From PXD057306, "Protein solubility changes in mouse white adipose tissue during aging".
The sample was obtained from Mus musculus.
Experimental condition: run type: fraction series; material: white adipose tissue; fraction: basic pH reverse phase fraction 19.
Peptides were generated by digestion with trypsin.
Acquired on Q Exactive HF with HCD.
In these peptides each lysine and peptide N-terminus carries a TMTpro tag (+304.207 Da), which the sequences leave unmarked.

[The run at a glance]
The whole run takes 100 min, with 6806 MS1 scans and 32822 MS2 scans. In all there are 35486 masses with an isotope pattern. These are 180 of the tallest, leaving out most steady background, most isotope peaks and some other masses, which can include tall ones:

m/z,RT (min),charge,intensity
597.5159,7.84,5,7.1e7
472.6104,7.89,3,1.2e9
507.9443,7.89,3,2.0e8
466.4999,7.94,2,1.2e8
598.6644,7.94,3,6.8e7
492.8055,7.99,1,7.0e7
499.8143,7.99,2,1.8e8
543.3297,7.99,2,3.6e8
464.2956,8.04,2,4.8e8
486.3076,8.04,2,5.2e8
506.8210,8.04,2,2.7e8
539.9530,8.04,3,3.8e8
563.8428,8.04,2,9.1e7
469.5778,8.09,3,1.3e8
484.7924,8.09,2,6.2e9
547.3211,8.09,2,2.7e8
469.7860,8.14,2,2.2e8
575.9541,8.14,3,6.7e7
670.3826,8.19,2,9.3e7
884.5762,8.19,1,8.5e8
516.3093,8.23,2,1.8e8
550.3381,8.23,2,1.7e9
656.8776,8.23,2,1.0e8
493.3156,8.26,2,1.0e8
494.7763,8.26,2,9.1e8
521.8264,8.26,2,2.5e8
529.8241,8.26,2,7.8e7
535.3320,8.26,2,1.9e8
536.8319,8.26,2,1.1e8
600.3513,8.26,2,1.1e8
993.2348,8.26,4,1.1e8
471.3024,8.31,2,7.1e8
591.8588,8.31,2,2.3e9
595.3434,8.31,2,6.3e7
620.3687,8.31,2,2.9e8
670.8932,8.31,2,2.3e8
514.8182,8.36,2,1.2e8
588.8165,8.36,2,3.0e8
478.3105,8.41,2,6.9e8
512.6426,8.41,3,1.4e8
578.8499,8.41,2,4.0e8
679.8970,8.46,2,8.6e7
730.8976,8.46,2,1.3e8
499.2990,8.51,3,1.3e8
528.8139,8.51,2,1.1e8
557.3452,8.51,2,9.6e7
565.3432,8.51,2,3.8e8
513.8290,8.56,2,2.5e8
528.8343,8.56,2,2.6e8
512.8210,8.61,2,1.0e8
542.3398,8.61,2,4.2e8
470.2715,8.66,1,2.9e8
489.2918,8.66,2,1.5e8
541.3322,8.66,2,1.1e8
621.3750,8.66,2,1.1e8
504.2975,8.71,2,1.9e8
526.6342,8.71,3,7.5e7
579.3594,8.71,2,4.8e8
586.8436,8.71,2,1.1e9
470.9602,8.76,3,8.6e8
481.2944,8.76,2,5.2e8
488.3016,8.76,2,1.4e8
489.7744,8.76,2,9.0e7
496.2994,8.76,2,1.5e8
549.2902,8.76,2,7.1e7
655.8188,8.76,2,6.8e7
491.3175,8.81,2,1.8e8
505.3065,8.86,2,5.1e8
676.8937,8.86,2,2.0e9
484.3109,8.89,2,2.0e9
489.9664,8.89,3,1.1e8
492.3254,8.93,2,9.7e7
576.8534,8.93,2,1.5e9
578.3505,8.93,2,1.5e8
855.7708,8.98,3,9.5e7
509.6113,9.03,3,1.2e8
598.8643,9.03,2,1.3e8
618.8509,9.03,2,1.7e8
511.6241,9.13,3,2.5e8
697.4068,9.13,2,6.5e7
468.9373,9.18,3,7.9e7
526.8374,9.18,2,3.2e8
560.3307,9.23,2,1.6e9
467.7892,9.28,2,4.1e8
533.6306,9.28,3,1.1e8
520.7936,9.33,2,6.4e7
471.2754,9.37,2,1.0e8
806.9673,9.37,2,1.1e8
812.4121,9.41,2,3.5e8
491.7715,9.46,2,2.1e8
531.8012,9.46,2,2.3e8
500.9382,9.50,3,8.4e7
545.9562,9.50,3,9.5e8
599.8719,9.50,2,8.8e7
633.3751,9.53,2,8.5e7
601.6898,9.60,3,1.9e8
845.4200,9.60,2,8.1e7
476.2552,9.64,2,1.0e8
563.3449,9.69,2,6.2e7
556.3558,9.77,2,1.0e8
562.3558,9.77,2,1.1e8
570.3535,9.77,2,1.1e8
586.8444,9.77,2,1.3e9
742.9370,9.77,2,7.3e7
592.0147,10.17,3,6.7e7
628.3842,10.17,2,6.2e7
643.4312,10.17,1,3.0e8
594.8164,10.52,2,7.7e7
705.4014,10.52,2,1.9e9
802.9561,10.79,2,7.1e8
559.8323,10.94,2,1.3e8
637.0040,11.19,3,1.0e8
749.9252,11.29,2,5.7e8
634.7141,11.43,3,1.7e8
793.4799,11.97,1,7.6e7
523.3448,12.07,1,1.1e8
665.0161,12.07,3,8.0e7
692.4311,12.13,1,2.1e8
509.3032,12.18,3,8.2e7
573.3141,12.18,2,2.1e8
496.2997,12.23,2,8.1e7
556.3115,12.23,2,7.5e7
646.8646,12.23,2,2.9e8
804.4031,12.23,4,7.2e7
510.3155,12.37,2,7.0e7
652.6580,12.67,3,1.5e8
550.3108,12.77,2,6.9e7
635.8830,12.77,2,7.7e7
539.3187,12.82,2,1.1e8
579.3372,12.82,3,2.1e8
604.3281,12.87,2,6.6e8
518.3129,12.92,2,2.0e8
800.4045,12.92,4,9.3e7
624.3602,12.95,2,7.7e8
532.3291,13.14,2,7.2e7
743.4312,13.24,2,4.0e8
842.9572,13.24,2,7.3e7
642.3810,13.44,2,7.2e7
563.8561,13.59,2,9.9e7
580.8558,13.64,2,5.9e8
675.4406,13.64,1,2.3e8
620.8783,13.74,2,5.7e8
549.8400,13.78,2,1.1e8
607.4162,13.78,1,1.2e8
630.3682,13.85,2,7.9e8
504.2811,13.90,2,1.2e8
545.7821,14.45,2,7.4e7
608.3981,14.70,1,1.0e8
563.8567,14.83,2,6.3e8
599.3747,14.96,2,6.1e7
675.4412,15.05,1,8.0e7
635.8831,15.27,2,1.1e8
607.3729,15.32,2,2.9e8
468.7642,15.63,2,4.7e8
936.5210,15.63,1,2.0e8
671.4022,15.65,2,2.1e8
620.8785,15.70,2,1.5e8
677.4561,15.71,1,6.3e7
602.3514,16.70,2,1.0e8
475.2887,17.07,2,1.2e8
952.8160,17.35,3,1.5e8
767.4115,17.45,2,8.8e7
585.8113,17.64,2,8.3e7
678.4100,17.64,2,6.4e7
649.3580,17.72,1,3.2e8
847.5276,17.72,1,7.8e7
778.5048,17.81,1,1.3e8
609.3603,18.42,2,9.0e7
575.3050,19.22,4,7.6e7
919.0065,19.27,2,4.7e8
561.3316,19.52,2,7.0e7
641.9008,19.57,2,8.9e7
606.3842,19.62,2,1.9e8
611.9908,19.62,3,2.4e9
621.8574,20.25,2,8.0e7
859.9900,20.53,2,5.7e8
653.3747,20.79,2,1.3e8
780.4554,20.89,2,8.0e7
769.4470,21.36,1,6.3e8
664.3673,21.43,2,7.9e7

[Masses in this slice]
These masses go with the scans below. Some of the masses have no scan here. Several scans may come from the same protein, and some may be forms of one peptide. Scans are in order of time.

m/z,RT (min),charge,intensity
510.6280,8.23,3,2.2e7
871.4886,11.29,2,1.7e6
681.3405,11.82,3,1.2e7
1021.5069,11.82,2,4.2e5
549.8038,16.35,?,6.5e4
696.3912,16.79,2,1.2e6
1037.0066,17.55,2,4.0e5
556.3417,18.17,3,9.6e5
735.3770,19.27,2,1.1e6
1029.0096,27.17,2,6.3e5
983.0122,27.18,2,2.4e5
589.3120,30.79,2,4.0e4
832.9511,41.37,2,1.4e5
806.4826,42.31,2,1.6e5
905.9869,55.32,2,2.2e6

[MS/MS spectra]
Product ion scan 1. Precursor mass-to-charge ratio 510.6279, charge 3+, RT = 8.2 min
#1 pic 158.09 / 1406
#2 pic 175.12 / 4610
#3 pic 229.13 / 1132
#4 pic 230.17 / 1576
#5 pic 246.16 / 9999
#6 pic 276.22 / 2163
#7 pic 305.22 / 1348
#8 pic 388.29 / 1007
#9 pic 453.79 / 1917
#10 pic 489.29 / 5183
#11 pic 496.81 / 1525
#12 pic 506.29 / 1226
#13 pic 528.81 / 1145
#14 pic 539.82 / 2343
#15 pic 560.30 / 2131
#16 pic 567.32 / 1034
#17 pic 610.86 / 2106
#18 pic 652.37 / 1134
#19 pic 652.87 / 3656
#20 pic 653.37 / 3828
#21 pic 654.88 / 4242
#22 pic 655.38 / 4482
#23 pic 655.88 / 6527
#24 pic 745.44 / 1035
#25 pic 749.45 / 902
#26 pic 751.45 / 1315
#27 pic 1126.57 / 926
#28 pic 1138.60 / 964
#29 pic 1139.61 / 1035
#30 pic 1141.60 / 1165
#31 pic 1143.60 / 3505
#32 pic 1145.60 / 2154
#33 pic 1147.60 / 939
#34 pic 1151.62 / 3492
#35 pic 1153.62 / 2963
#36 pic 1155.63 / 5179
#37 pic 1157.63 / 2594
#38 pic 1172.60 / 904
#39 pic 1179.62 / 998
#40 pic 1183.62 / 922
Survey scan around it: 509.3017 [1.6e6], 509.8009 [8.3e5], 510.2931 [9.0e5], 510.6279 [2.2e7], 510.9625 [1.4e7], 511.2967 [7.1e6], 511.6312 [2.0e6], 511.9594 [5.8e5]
Likeliest peptide: M(+15.99)GDKVEAR
Assignment confidence: 0.99
From: Pyruvate carboxylase, mitochondrial (Pc, Q05920)
Marked peaks: 158.09 (y1-17), 175.12 (y1), 229.13 (y2-17), 246.16 (y2), 305.22 (tag ion), 453.79 (y5^2), 489.29 (precursor-64^3), 528.81 (b4^2), 539.82 (y7^2), 560.30 (b3-64)

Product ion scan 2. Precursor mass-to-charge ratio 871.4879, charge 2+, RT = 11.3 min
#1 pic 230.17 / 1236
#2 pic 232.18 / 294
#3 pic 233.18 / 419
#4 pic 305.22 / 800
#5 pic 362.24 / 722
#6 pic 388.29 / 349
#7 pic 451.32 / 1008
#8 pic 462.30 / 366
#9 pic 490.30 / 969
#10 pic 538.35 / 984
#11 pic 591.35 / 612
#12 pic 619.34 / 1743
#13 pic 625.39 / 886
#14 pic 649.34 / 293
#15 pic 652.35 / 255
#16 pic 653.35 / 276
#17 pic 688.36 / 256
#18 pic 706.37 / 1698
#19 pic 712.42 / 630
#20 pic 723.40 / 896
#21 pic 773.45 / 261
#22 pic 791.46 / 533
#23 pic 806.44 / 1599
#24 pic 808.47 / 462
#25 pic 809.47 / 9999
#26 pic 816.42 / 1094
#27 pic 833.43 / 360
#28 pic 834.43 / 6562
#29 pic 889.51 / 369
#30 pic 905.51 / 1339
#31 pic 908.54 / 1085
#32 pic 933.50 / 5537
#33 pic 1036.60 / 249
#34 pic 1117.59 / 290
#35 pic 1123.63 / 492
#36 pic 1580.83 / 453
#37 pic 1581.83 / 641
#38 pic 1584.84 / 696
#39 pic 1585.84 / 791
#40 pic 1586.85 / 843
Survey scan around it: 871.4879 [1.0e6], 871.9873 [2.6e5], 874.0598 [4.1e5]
Likeliest peptide: GQESQVPSSSK
Assignment confidence: 0.99
From: Protein phosphatase 1 regulatory subunit 12C (Ppp1r12c, Q3UMT1)
Marked peaks: 305.22 (tag ion), 362.24 (b1), 451.32 (y1), 462.30 (a2), 490.30 (b2), 538.35 (y2), 591.35 (a3), 619.34 (b3), 625.39 (y3), 688.36 (b4-18), 706.37 (b4), 712.42 (y4), 791.46 (y5-18), 806.44 (a5), 809.47 (y5), 816.42 (b5-18), 834.43 (b5), 905.51 (a6), 908.54 (y6), 933.50 (b6), 1036.60 (y7), 1117.59 (b8), 1123.63 (y8)

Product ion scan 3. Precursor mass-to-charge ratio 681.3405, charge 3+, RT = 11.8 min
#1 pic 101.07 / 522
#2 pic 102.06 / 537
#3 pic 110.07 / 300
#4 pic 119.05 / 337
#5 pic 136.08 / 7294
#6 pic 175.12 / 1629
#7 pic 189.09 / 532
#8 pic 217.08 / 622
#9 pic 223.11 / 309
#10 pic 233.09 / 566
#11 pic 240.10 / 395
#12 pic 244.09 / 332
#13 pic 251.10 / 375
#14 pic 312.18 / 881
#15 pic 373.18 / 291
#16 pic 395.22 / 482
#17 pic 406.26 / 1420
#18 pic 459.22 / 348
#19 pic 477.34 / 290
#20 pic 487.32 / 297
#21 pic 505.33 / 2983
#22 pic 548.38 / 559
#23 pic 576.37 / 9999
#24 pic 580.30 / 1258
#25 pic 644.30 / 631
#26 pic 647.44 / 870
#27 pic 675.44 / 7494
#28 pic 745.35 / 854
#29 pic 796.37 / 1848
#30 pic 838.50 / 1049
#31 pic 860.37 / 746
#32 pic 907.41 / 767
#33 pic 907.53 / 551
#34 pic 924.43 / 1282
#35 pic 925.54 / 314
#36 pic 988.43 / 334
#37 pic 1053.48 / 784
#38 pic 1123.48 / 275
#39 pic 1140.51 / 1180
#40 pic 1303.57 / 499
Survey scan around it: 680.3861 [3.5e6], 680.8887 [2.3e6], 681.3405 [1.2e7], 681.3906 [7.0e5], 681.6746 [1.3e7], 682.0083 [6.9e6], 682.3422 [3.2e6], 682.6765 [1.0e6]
Likeliest peptide: TVAVYSEQDTGQM(+15.99)HR
Assignment confidence: 0.99
From: Pyruvate carboxylase, mitochondrial (Pc, Q05920)
Marked peaks: 101.07 (imm(Q)), 102.06 (imm(E)), 110.07 (imm(H)), 136.08 (imm(Y)), 175.12 (y1), 189.09 (int(SE-28)), 217.08 (int(SE)), 223.11 (int(YS-28)), 233.09 (int(YS-18)), 244.09 (int(QD)), 251.10 (int(YS)), 312.18 (y2), 373.18 (y6^2), 395.22 (y3-64), 406.26 (b1), 459.22 (y3), 477.34 (a2), 487.32 (b2-18), 505.33 (b2), 548.38 (a3), 576.37 (b3), 580.30 (y5-64), 644.30 (y5), 647.44 (a4), 675.44 (b4), 745.35 (y6), 796.37 (y7-64), 838.50 (b5), 860.37 (y7), 907.53 (b6-18), 924.43 (y8-64), 925.54 (b6), 988.43 (y8), 1053.48 (y9-64), 1140.51 (y10-64), 1303.57 (y11-64)

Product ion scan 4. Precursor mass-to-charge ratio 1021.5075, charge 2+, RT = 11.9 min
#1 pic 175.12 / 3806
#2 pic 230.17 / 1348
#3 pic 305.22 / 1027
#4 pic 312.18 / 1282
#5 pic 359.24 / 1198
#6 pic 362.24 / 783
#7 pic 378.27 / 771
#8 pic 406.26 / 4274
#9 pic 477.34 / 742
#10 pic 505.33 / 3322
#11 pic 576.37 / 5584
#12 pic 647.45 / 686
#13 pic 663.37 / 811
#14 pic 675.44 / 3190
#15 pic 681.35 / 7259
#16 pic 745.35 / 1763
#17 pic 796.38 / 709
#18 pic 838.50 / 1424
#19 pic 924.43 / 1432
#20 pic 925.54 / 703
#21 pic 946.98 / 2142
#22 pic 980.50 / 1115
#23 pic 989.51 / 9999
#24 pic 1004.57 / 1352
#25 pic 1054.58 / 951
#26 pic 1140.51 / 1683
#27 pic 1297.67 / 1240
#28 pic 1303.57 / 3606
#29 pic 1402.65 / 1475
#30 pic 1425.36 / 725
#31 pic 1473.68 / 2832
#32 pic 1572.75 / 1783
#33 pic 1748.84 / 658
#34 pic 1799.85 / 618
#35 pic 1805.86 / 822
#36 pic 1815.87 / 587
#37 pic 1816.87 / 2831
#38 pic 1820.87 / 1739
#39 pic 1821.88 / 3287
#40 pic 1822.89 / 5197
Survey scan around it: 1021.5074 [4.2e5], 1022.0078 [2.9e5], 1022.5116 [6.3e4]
Same neutral mass as scan 3, in a different charge state and at about the same time. Shared peaks include scan 3's b2, b3, b4, b5, b6, y1, y2 and y6.
Likeliest peptide: TVAVYSEQDTGQM(+15.99)HR
Assignment confidence: 0.99
From: Pyruvate carboxylase, mitochondrial (Pc, Q05920)
Marked peaks: 175.12 (y1), 305.22 (tag ion), 312.18 (y2), 378.27 (a1), 406.26 (b1), 477.34 (a2), 505.33 (b2), 576.37 (b3), 647.45 (a4), 675.44 (b4), 681.35 (y6-64), 745.35 (y6), 796.38 (y7-64), 838.50 (b5), 924.43 (y8-64), 925.54 (b6), 989.51 (precursor-64^2), 1054.58 (b7), 1140.51 (y10-64), 1297.67 (b9), 1303.57 (y11-64), 1402.65 (y12-64), 1473.68 (y13-64), 1572.75 (y14-64)

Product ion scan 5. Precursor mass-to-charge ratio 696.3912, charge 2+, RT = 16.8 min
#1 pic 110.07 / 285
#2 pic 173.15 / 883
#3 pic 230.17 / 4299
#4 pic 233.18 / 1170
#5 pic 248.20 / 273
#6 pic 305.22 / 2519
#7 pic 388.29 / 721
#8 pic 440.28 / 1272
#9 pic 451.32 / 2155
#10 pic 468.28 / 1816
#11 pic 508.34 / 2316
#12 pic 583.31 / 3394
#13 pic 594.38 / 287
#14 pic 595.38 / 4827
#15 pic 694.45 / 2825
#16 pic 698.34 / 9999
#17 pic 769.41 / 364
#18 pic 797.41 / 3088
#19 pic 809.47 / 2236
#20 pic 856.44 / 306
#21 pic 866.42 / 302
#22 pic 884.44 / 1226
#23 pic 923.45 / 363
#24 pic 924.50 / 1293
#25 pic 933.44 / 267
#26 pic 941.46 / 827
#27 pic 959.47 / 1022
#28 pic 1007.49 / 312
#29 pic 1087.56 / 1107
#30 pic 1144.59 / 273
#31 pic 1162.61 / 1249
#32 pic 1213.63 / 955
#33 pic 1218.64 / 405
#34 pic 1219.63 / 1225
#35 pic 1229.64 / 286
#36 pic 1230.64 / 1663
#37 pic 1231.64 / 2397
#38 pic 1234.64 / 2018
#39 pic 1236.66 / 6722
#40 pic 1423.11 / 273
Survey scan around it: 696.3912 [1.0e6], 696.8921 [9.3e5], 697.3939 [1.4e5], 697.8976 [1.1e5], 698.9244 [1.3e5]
Likeliest peptide: YDDVSGK
Assignment confidence: 0.99
From: Teneurin-4 (Tenm4, Q3UHK6)
Marked peaks: 305.22 (tag ion), 440.28 (a1), 451.32 (y1), 468.28 (b1), 508.34 (y2), 583.31 (b2), 595.38 (y3), 694.45 (y4), 698.34 (b3), 769.41 (a4), 797.41 (b4), 809.47 (y5), 856.44 (a5), 866.42 (b5-18), 884.44 (b5), 923.45 (b6-18), 924.50 (y6), 941.46 (b6)

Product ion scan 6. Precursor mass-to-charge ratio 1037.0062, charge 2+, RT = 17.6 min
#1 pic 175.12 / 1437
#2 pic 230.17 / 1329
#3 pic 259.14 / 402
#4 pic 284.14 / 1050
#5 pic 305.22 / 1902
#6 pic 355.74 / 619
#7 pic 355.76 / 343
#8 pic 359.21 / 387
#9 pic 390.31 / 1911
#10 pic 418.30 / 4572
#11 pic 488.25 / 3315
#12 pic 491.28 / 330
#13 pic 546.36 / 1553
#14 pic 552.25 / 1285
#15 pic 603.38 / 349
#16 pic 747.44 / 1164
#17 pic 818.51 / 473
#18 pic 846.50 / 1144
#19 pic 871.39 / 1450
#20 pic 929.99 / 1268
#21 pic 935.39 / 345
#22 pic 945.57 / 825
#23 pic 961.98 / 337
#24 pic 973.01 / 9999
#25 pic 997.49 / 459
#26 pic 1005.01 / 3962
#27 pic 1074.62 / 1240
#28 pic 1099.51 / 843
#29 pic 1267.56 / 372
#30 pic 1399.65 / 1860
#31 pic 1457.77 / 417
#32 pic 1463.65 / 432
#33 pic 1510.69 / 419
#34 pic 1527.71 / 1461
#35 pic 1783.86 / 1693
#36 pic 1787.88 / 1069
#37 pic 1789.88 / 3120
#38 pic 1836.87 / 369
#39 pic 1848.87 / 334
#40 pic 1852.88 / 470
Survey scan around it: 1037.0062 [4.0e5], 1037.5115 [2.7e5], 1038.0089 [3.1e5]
Likeliest peptide: IQGGSVVEM(+15.99)QGDEM(+15.99)TR
Assignment confidence: 0.99
From: Isocitrate dehydrogenase [NADP] cytoplasmic (Idh1, O88844)
Marked peaks: 175.12 (y1), 259.14 (y2-17), 305.22 (tag ion), 359.21 (y3-64), 390.31 (a1), 418.30 (b1), 488.25 (y4-64), 546.36 (b2), 552.25 (y4), 603.38 (b3), 747.44 (b5), 818.51 (a6), 846.50 (b6), 935.39 (y8-64), 945.57 (b7), 1005.01 (precursor-64^2), 1074.62 (b8), 1457.77 (b12-64), 1463.65 (y14-64)

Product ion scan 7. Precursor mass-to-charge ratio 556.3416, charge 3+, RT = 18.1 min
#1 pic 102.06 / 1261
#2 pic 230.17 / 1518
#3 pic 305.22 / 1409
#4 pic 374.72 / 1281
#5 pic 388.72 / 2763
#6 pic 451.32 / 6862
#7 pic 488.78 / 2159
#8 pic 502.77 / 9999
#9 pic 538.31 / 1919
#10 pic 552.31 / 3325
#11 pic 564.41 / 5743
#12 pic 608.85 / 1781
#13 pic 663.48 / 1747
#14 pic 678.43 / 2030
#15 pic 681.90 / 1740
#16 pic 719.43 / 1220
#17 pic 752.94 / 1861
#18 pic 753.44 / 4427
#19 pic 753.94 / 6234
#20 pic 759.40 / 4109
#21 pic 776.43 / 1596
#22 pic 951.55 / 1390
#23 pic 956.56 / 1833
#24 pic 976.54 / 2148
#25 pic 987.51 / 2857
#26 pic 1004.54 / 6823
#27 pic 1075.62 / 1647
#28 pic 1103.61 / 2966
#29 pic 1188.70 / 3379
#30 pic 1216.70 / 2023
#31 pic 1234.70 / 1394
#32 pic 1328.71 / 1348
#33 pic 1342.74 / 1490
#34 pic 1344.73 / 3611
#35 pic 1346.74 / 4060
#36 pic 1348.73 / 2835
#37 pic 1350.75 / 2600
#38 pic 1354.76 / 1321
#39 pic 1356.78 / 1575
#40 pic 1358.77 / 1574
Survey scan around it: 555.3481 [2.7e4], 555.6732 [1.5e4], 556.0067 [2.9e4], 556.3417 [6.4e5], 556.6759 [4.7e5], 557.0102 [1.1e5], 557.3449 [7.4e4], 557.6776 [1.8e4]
Likeliest peptide: IDVGWEVIK
Assignment confidence: 0.85
From: Serine-protein kinase ATM (Atm, Q62388)
Marked peaks: 102.06 (imm(E)), 305.22 (tag ion), 451.32 (y1), 564.41 (y2), 663.48 (y3), 976.54 (a6), 1004.54 (b6), 1075.62 (a7), 1103.61 (b7), 1188.70 (a8), 1216.70 (b8)

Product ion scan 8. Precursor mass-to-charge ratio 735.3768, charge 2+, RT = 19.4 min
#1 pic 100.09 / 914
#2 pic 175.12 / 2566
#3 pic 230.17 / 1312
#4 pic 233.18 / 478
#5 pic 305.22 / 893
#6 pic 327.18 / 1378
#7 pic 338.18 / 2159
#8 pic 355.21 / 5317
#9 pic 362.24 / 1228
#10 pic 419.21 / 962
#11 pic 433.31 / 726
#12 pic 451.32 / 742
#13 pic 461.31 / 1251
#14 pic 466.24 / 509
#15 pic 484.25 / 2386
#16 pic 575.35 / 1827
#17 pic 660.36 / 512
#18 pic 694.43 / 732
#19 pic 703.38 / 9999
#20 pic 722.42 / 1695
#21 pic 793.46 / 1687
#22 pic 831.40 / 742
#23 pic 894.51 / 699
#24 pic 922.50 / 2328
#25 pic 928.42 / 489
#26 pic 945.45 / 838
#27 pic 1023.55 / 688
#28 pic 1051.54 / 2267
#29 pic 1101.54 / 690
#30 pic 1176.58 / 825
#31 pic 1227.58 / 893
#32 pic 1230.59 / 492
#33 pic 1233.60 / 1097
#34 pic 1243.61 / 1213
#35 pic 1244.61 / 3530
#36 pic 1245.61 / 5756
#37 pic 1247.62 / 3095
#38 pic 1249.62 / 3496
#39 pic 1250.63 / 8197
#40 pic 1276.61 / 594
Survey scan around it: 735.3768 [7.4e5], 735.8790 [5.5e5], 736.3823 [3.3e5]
Likeliest peptide: GVNFAEEPM(+15.99)R
Assignment confidence: 0.99
From: cAMP-dependent protein kinase type II-beta regulatory subunit (Prkar2b, P31324)
Marked peaks: 175.12 (y1), 305.22 (tag ion), 355.21 (y3-64), 362.24 (b1), 419.21 (y3), 433.31 (a2), 461.31 (b2), 484.25 (y4-64), 575.35 (b3), 694.43 (a4), 703.38 (precursor-64^2), 722.42 (b4), 793.46 (b5), 831.40 (y7-64), 894.51 (a6), 922.50 (b6), 945.45 (y8-64), 1023.55 (a7), 1051.54 (b7)

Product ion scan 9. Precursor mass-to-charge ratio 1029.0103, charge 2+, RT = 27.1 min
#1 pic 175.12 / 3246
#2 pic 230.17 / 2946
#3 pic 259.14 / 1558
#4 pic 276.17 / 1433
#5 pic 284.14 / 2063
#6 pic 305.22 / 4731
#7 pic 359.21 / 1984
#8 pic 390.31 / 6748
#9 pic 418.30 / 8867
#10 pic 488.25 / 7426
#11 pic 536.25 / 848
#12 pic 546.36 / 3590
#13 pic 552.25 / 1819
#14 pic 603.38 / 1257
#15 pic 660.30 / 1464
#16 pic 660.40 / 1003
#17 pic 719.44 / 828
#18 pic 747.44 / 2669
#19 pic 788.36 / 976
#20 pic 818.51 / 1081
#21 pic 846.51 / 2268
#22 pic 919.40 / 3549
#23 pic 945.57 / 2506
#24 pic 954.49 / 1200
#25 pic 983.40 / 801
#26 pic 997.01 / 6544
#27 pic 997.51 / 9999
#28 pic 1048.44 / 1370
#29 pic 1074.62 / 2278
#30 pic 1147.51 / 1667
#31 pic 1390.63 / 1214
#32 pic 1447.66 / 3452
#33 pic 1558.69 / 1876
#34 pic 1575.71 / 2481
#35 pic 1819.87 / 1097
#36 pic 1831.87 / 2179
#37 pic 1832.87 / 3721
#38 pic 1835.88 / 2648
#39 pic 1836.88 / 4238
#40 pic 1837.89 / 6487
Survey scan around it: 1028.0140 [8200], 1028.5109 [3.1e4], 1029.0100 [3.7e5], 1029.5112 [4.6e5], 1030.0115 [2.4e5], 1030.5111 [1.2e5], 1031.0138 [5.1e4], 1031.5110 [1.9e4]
Against scan 6, this peptide measures about 15.99 Da lighter. Shared peaks include that scan's b2, b3, b5, b6, b7, b8, y1 and y4.
Likeliest peptide: IQGGSVVEMQGDEM(+15.99)TR
Assignment confidence: 0.50
Close rivals: IQGGSVVEM(+15.99)QGDEMTR - 0.50
The peaks do not settle the modification site.
From: Isocitrate dehydrogenase [NADP] cytoplasmic (Idh1, O88844)
Marked peaks (top candidate): 175.12 (y1), 259.14 (y2-17), 276.17 (y2), 305.22 (tag ion), 359.21 (y3-64), 390.31 (a1), 418.30 (b1), 488.25 (y4-64), 546.36 (b2), 552.25 (y4), 603.38 (b3), 660.30 (y6-64), 660.40 (b4), 719.44 (a5), 747.44 (b5), 788.36 (y7-64), 818.51 (a6), 846.51 (b6), 919.40 (y8-64), 945.57 (b7), 983.40 (y8), 997.01 (precursor-64^2), 997.51 (precursor-64^2+i), 1048.44 (y9-64), 1074.62 (b8), 1147.51 (y10-64), 1390.63 (y13-64), 1447.66 (y14-64), 1575.71 (y15-64)

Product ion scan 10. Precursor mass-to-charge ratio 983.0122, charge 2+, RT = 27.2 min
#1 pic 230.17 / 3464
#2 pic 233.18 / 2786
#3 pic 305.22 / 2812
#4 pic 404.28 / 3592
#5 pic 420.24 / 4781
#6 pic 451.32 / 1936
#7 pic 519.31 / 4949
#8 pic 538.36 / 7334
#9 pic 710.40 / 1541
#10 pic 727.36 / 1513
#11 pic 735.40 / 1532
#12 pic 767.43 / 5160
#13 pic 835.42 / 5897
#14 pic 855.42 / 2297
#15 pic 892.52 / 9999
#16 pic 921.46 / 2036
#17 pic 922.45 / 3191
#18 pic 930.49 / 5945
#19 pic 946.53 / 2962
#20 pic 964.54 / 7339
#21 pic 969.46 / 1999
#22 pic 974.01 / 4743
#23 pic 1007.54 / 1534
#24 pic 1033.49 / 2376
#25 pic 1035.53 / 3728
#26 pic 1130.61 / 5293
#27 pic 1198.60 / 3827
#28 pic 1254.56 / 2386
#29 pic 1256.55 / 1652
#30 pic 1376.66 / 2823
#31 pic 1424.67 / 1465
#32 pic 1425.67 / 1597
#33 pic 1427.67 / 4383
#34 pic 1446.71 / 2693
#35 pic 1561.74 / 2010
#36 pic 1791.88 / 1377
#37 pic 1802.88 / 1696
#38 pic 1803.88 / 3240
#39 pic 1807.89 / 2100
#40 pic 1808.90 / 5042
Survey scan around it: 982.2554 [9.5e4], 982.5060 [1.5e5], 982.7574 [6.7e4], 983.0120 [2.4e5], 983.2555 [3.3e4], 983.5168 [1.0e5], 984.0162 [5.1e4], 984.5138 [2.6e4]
Likeliest peptide: VDSNDSLYGGDSK
Assignment confidence: 0.99
From: VPS35 endosomal protein-sorting factor-like (Vps35l, Q8BWQ6)
Marked peaks: 305.22 (tag ion), 404.28 (b1), 451.32 (y1), 519.31 (b2), 538.36 (y2), 710.40 (y4), 767.43 (y5), 835.42 (b5), 922.45 (b6), 930.49 (y6), 974.01 (precursor-18^2), 1007.54 (a7), 1035.53 (b7), 1130.61 (y8), 1198.60 (b8), 1427.67 (b11), 1446.71 (y11), 1561.74 (y12)

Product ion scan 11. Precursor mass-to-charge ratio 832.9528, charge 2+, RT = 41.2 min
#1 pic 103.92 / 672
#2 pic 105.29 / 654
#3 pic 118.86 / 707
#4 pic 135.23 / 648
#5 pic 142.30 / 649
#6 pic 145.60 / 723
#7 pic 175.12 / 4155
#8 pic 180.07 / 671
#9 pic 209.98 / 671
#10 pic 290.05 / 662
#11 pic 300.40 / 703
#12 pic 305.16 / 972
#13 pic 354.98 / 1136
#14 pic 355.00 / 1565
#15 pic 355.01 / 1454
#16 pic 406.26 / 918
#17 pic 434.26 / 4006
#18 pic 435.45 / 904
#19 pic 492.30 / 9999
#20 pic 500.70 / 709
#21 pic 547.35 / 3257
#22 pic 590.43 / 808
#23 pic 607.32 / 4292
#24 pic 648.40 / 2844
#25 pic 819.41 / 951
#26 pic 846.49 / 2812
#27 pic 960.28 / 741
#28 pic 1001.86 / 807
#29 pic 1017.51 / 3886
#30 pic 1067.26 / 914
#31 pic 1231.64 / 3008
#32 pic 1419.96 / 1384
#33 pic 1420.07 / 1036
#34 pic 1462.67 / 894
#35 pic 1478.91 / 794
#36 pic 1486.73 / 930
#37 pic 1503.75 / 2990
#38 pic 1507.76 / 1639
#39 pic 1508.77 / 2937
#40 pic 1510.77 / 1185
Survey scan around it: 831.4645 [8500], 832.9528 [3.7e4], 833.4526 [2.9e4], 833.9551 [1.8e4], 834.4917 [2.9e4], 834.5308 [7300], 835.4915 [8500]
Likeliest peptide: ELTPTPDDAVFR
Assignment confidence: 0.99
From: Probable carboxypeptidase X1 (Cpxm1, Q9Z100)
Marked peaks: 175.12 (y1), 305.16 (y2-17), 406.26 (a1), 434.26 (b1), 492.30 (y4), 547.35 (b2), 607.32 (y5), 648.40 (b3), 819.41 (y7), 846.49 (b5), 1017.51 (y9), 1231.64 (y11)

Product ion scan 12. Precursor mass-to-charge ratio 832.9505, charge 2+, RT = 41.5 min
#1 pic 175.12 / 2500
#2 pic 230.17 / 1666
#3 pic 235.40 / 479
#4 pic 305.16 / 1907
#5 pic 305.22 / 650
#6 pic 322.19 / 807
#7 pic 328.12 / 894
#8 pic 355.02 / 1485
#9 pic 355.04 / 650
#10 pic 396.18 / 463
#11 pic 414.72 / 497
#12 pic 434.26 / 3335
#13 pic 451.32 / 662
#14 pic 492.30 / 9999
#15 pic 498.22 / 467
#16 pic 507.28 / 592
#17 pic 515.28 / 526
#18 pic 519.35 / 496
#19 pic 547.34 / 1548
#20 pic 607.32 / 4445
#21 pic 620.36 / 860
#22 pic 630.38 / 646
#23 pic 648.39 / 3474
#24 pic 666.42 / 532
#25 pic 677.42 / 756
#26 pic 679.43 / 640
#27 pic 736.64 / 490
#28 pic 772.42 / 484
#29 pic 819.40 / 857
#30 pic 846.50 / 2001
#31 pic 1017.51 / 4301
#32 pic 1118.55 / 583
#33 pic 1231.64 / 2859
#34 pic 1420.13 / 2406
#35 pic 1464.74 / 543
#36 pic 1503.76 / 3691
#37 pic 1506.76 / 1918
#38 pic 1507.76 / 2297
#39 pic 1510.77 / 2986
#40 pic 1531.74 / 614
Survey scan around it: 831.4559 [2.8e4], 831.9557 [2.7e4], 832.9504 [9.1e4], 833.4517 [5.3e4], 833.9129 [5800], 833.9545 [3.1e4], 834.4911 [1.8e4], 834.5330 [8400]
Same precursor as scan 11 and at about the same time. Recurring here: that scan's b3, b5, y1, y4, y5, y7, y9 and y11.
Likeliest peptide: ELTPTPDDAVFR
Assignment confidence: 0.99
From: Probable carboxypeptidase X1 (Cpxm1, Q9Z100)
Marked peaks: 175.12 (y1), 305.16 (y2-17), 305.22 (tag ion), 322.19 (y2), 328.12 (int(PDD)), 434.26 (b1), 492.30 (y4), 498.22 (int(PDDAV)), 519.35 (a2), 547.34 (b2), 607.32 (y5), 630.38 (b3-18), 648.39 (b3), 819.40 (y7), 846.50 (b5), 1017.51 (y9), 1118.55 (y10), 1231.64 (y11)

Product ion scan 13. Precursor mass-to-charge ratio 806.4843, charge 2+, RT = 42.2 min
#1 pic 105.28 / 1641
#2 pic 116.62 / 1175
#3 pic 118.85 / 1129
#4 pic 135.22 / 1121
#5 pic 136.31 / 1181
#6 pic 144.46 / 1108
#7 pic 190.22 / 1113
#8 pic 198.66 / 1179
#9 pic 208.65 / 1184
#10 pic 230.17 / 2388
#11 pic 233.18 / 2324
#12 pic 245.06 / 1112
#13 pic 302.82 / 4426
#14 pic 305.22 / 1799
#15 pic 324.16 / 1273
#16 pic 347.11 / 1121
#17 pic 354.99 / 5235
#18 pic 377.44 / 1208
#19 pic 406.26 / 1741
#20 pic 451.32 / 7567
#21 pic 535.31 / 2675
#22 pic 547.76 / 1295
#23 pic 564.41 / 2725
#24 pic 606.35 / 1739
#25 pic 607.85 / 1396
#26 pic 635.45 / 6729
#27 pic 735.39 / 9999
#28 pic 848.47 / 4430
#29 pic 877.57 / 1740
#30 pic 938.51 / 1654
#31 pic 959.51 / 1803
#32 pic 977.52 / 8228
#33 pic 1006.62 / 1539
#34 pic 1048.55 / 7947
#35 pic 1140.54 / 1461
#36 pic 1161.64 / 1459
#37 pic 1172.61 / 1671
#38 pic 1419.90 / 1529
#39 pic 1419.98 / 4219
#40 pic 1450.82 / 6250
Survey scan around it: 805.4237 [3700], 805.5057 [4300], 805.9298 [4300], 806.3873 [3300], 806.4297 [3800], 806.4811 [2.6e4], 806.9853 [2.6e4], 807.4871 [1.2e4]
Likeliest peptide: TEAELEALK
Assignment confidence: 0.99
From: Nesprin-2 (Syne2, Q6ZWQ0)
Marked peaks: 305.22 (tag ion), 406.26 (b1), 451.32 (y1), 535.31 (b2), 564.41 (y2), 606.35 (b3), 635.45 (y3), 735.39 (b4), 848.47 (b5), 877.57 (y5), 959.51 (b6-18), 977.52 (b6), 1006.62 (y6), 1048.55 (b7), 1161.64 (b8)

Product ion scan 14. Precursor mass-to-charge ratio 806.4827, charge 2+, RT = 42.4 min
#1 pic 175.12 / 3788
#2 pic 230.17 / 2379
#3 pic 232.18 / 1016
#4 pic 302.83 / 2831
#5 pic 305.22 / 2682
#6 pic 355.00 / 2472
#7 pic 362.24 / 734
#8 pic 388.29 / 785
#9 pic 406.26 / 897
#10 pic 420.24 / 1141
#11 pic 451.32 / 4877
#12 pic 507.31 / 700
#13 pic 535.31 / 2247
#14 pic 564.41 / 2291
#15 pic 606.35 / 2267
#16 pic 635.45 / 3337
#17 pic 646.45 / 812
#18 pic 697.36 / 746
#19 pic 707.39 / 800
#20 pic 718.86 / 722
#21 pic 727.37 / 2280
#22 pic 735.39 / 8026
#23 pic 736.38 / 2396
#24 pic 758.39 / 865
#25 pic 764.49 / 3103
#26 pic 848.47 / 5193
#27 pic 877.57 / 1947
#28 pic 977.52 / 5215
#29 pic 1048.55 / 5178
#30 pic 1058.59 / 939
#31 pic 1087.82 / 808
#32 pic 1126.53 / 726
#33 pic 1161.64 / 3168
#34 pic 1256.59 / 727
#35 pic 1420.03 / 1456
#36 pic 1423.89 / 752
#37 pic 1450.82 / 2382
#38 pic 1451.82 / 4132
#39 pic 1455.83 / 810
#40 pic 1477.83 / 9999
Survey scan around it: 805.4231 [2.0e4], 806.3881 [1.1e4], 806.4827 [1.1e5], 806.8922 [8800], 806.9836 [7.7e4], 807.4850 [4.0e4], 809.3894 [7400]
The same precursor as scan 13 and at about the same time. Recurring here: that scan's b5, b6, b7, b8, y1, y2, y3 and y5.
Likeliest peptide: TEAELEALK
Assignment confidence: 0.99
From: Nesprin-2 (Syne2, Q6ZWQ0)
Marked peaks: 305.22 (tag ion), 406.26 (b1), 451.32 (y1), 507.31 (a2), 535.31 (b2), 564.41 (y2), 606.35 (b3), 635.45 (y3), 707.39 (a4), 735.39 (b4), 764.49 (y4), 848.47 (b5), 877.57 (y5), 977.52 (b6), 1048.55 (b7), 1161.64 (b8)

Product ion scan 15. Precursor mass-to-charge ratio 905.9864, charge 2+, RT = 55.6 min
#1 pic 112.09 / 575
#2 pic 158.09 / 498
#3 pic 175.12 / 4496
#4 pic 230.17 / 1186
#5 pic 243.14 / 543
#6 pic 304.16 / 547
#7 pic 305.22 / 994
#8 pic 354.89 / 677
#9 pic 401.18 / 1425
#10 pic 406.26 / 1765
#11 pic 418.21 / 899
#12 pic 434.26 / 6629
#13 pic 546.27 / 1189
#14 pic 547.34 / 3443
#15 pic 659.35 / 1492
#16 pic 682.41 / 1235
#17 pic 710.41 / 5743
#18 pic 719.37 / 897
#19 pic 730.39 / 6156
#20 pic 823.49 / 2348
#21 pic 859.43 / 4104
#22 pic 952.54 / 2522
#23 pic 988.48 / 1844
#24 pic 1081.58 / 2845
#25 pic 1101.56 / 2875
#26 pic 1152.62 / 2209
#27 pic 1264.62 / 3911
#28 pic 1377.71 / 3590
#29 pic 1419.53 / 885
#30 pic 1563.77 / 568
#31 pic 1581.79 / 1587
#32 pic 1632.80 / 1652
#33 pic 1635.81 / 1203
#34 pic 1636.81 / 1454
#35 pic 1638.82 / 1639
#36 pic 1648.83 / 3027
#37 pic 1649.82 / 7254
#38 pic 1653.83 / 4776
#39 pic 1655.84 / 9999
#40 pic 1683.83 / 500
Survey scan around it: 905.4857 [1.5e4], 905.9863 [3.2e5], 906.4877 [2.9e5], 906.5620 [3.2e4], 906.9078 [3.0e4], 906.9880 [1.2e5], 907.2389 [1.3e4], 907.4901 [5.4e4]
Likeliest peptide: ELYIEEALQNER
Assignment confidence: 0.99
From: Ethylmalonyl-CoA decarboxylase (Echdc1, Q9D9V3)
Marked peaks: 112.09 (imm(R-17)), 158.09 (y1-17), 175.12 (y1), 243.14 (int(IE)), 304.16 (y2), 305.22 (tag ion), 401.18 (y3-17), 406.26 (a1), 418.21 (y3), 434.26 (b1), 546.27 (y4), 547.34 (b2), 659.35 (y5), 682.41 (a3), 710.41 (b3), 730.39 (y6), 823.49 (b4), 859.43 (y7), 952.54 (b5), 988.48 (y8), 1081.58 (b6), 1101.56 (y9), 1152.62 (b7), 1264.62 (y10), 1377.71 (y11)

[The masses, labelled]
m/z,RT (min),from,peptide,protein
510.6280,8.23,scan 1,M(+15.99)GDKVEAR,Pc
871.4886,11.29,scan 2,GQESQVPSSSK,Ppp1r12c
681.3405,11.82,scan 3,TVAVYSEQDTGQM(+15.99)HR,Pc
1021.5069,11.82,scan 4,TVAVYSEQDTGQM(+15.99)HR,Pc
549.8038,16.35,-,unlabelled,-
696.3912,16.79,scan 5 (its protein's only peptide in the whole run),YDDVSGK,Tenm4 (rests on one peptide)
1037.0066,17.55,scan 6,IQGGSVVEM(+15.99)QGDEM(+15.99)TR,Idh1
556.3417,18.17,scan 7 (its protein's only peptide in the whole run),IDVGWEVIK,Atm (rests on one peptide)
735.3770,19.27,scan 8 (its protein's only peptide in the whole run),GVNFAEEPM(+15.99)R,Prkar2b (rests on one peptide)
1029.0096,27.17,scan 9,IQGGSVVEMQGDEM(+15.99)TR (site uncertain),Idh1
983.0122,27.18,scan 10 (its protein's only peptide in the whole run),VDSNDSLYGGDSK,Vps35l (rests on one peptide)
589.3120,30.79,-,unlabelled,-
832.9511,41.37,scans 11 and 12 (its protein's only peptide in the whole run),ELTPTPDDAVFR,Cpxm1 (rests on one peptide)
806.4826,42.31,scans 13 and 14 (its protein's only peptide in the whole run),TEAELEALK,Syne2 (rests on one peptide)
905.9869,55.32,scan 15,ELYIEEALQNER,Echdc1

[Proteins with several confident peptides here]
- Scans 1, 3 and 4: 2 peptides of Pyruvate carboxylase, mitochondrial (Pc, Q05920). These scans cover residues 63-77 and 149-156 of its 1178 residues.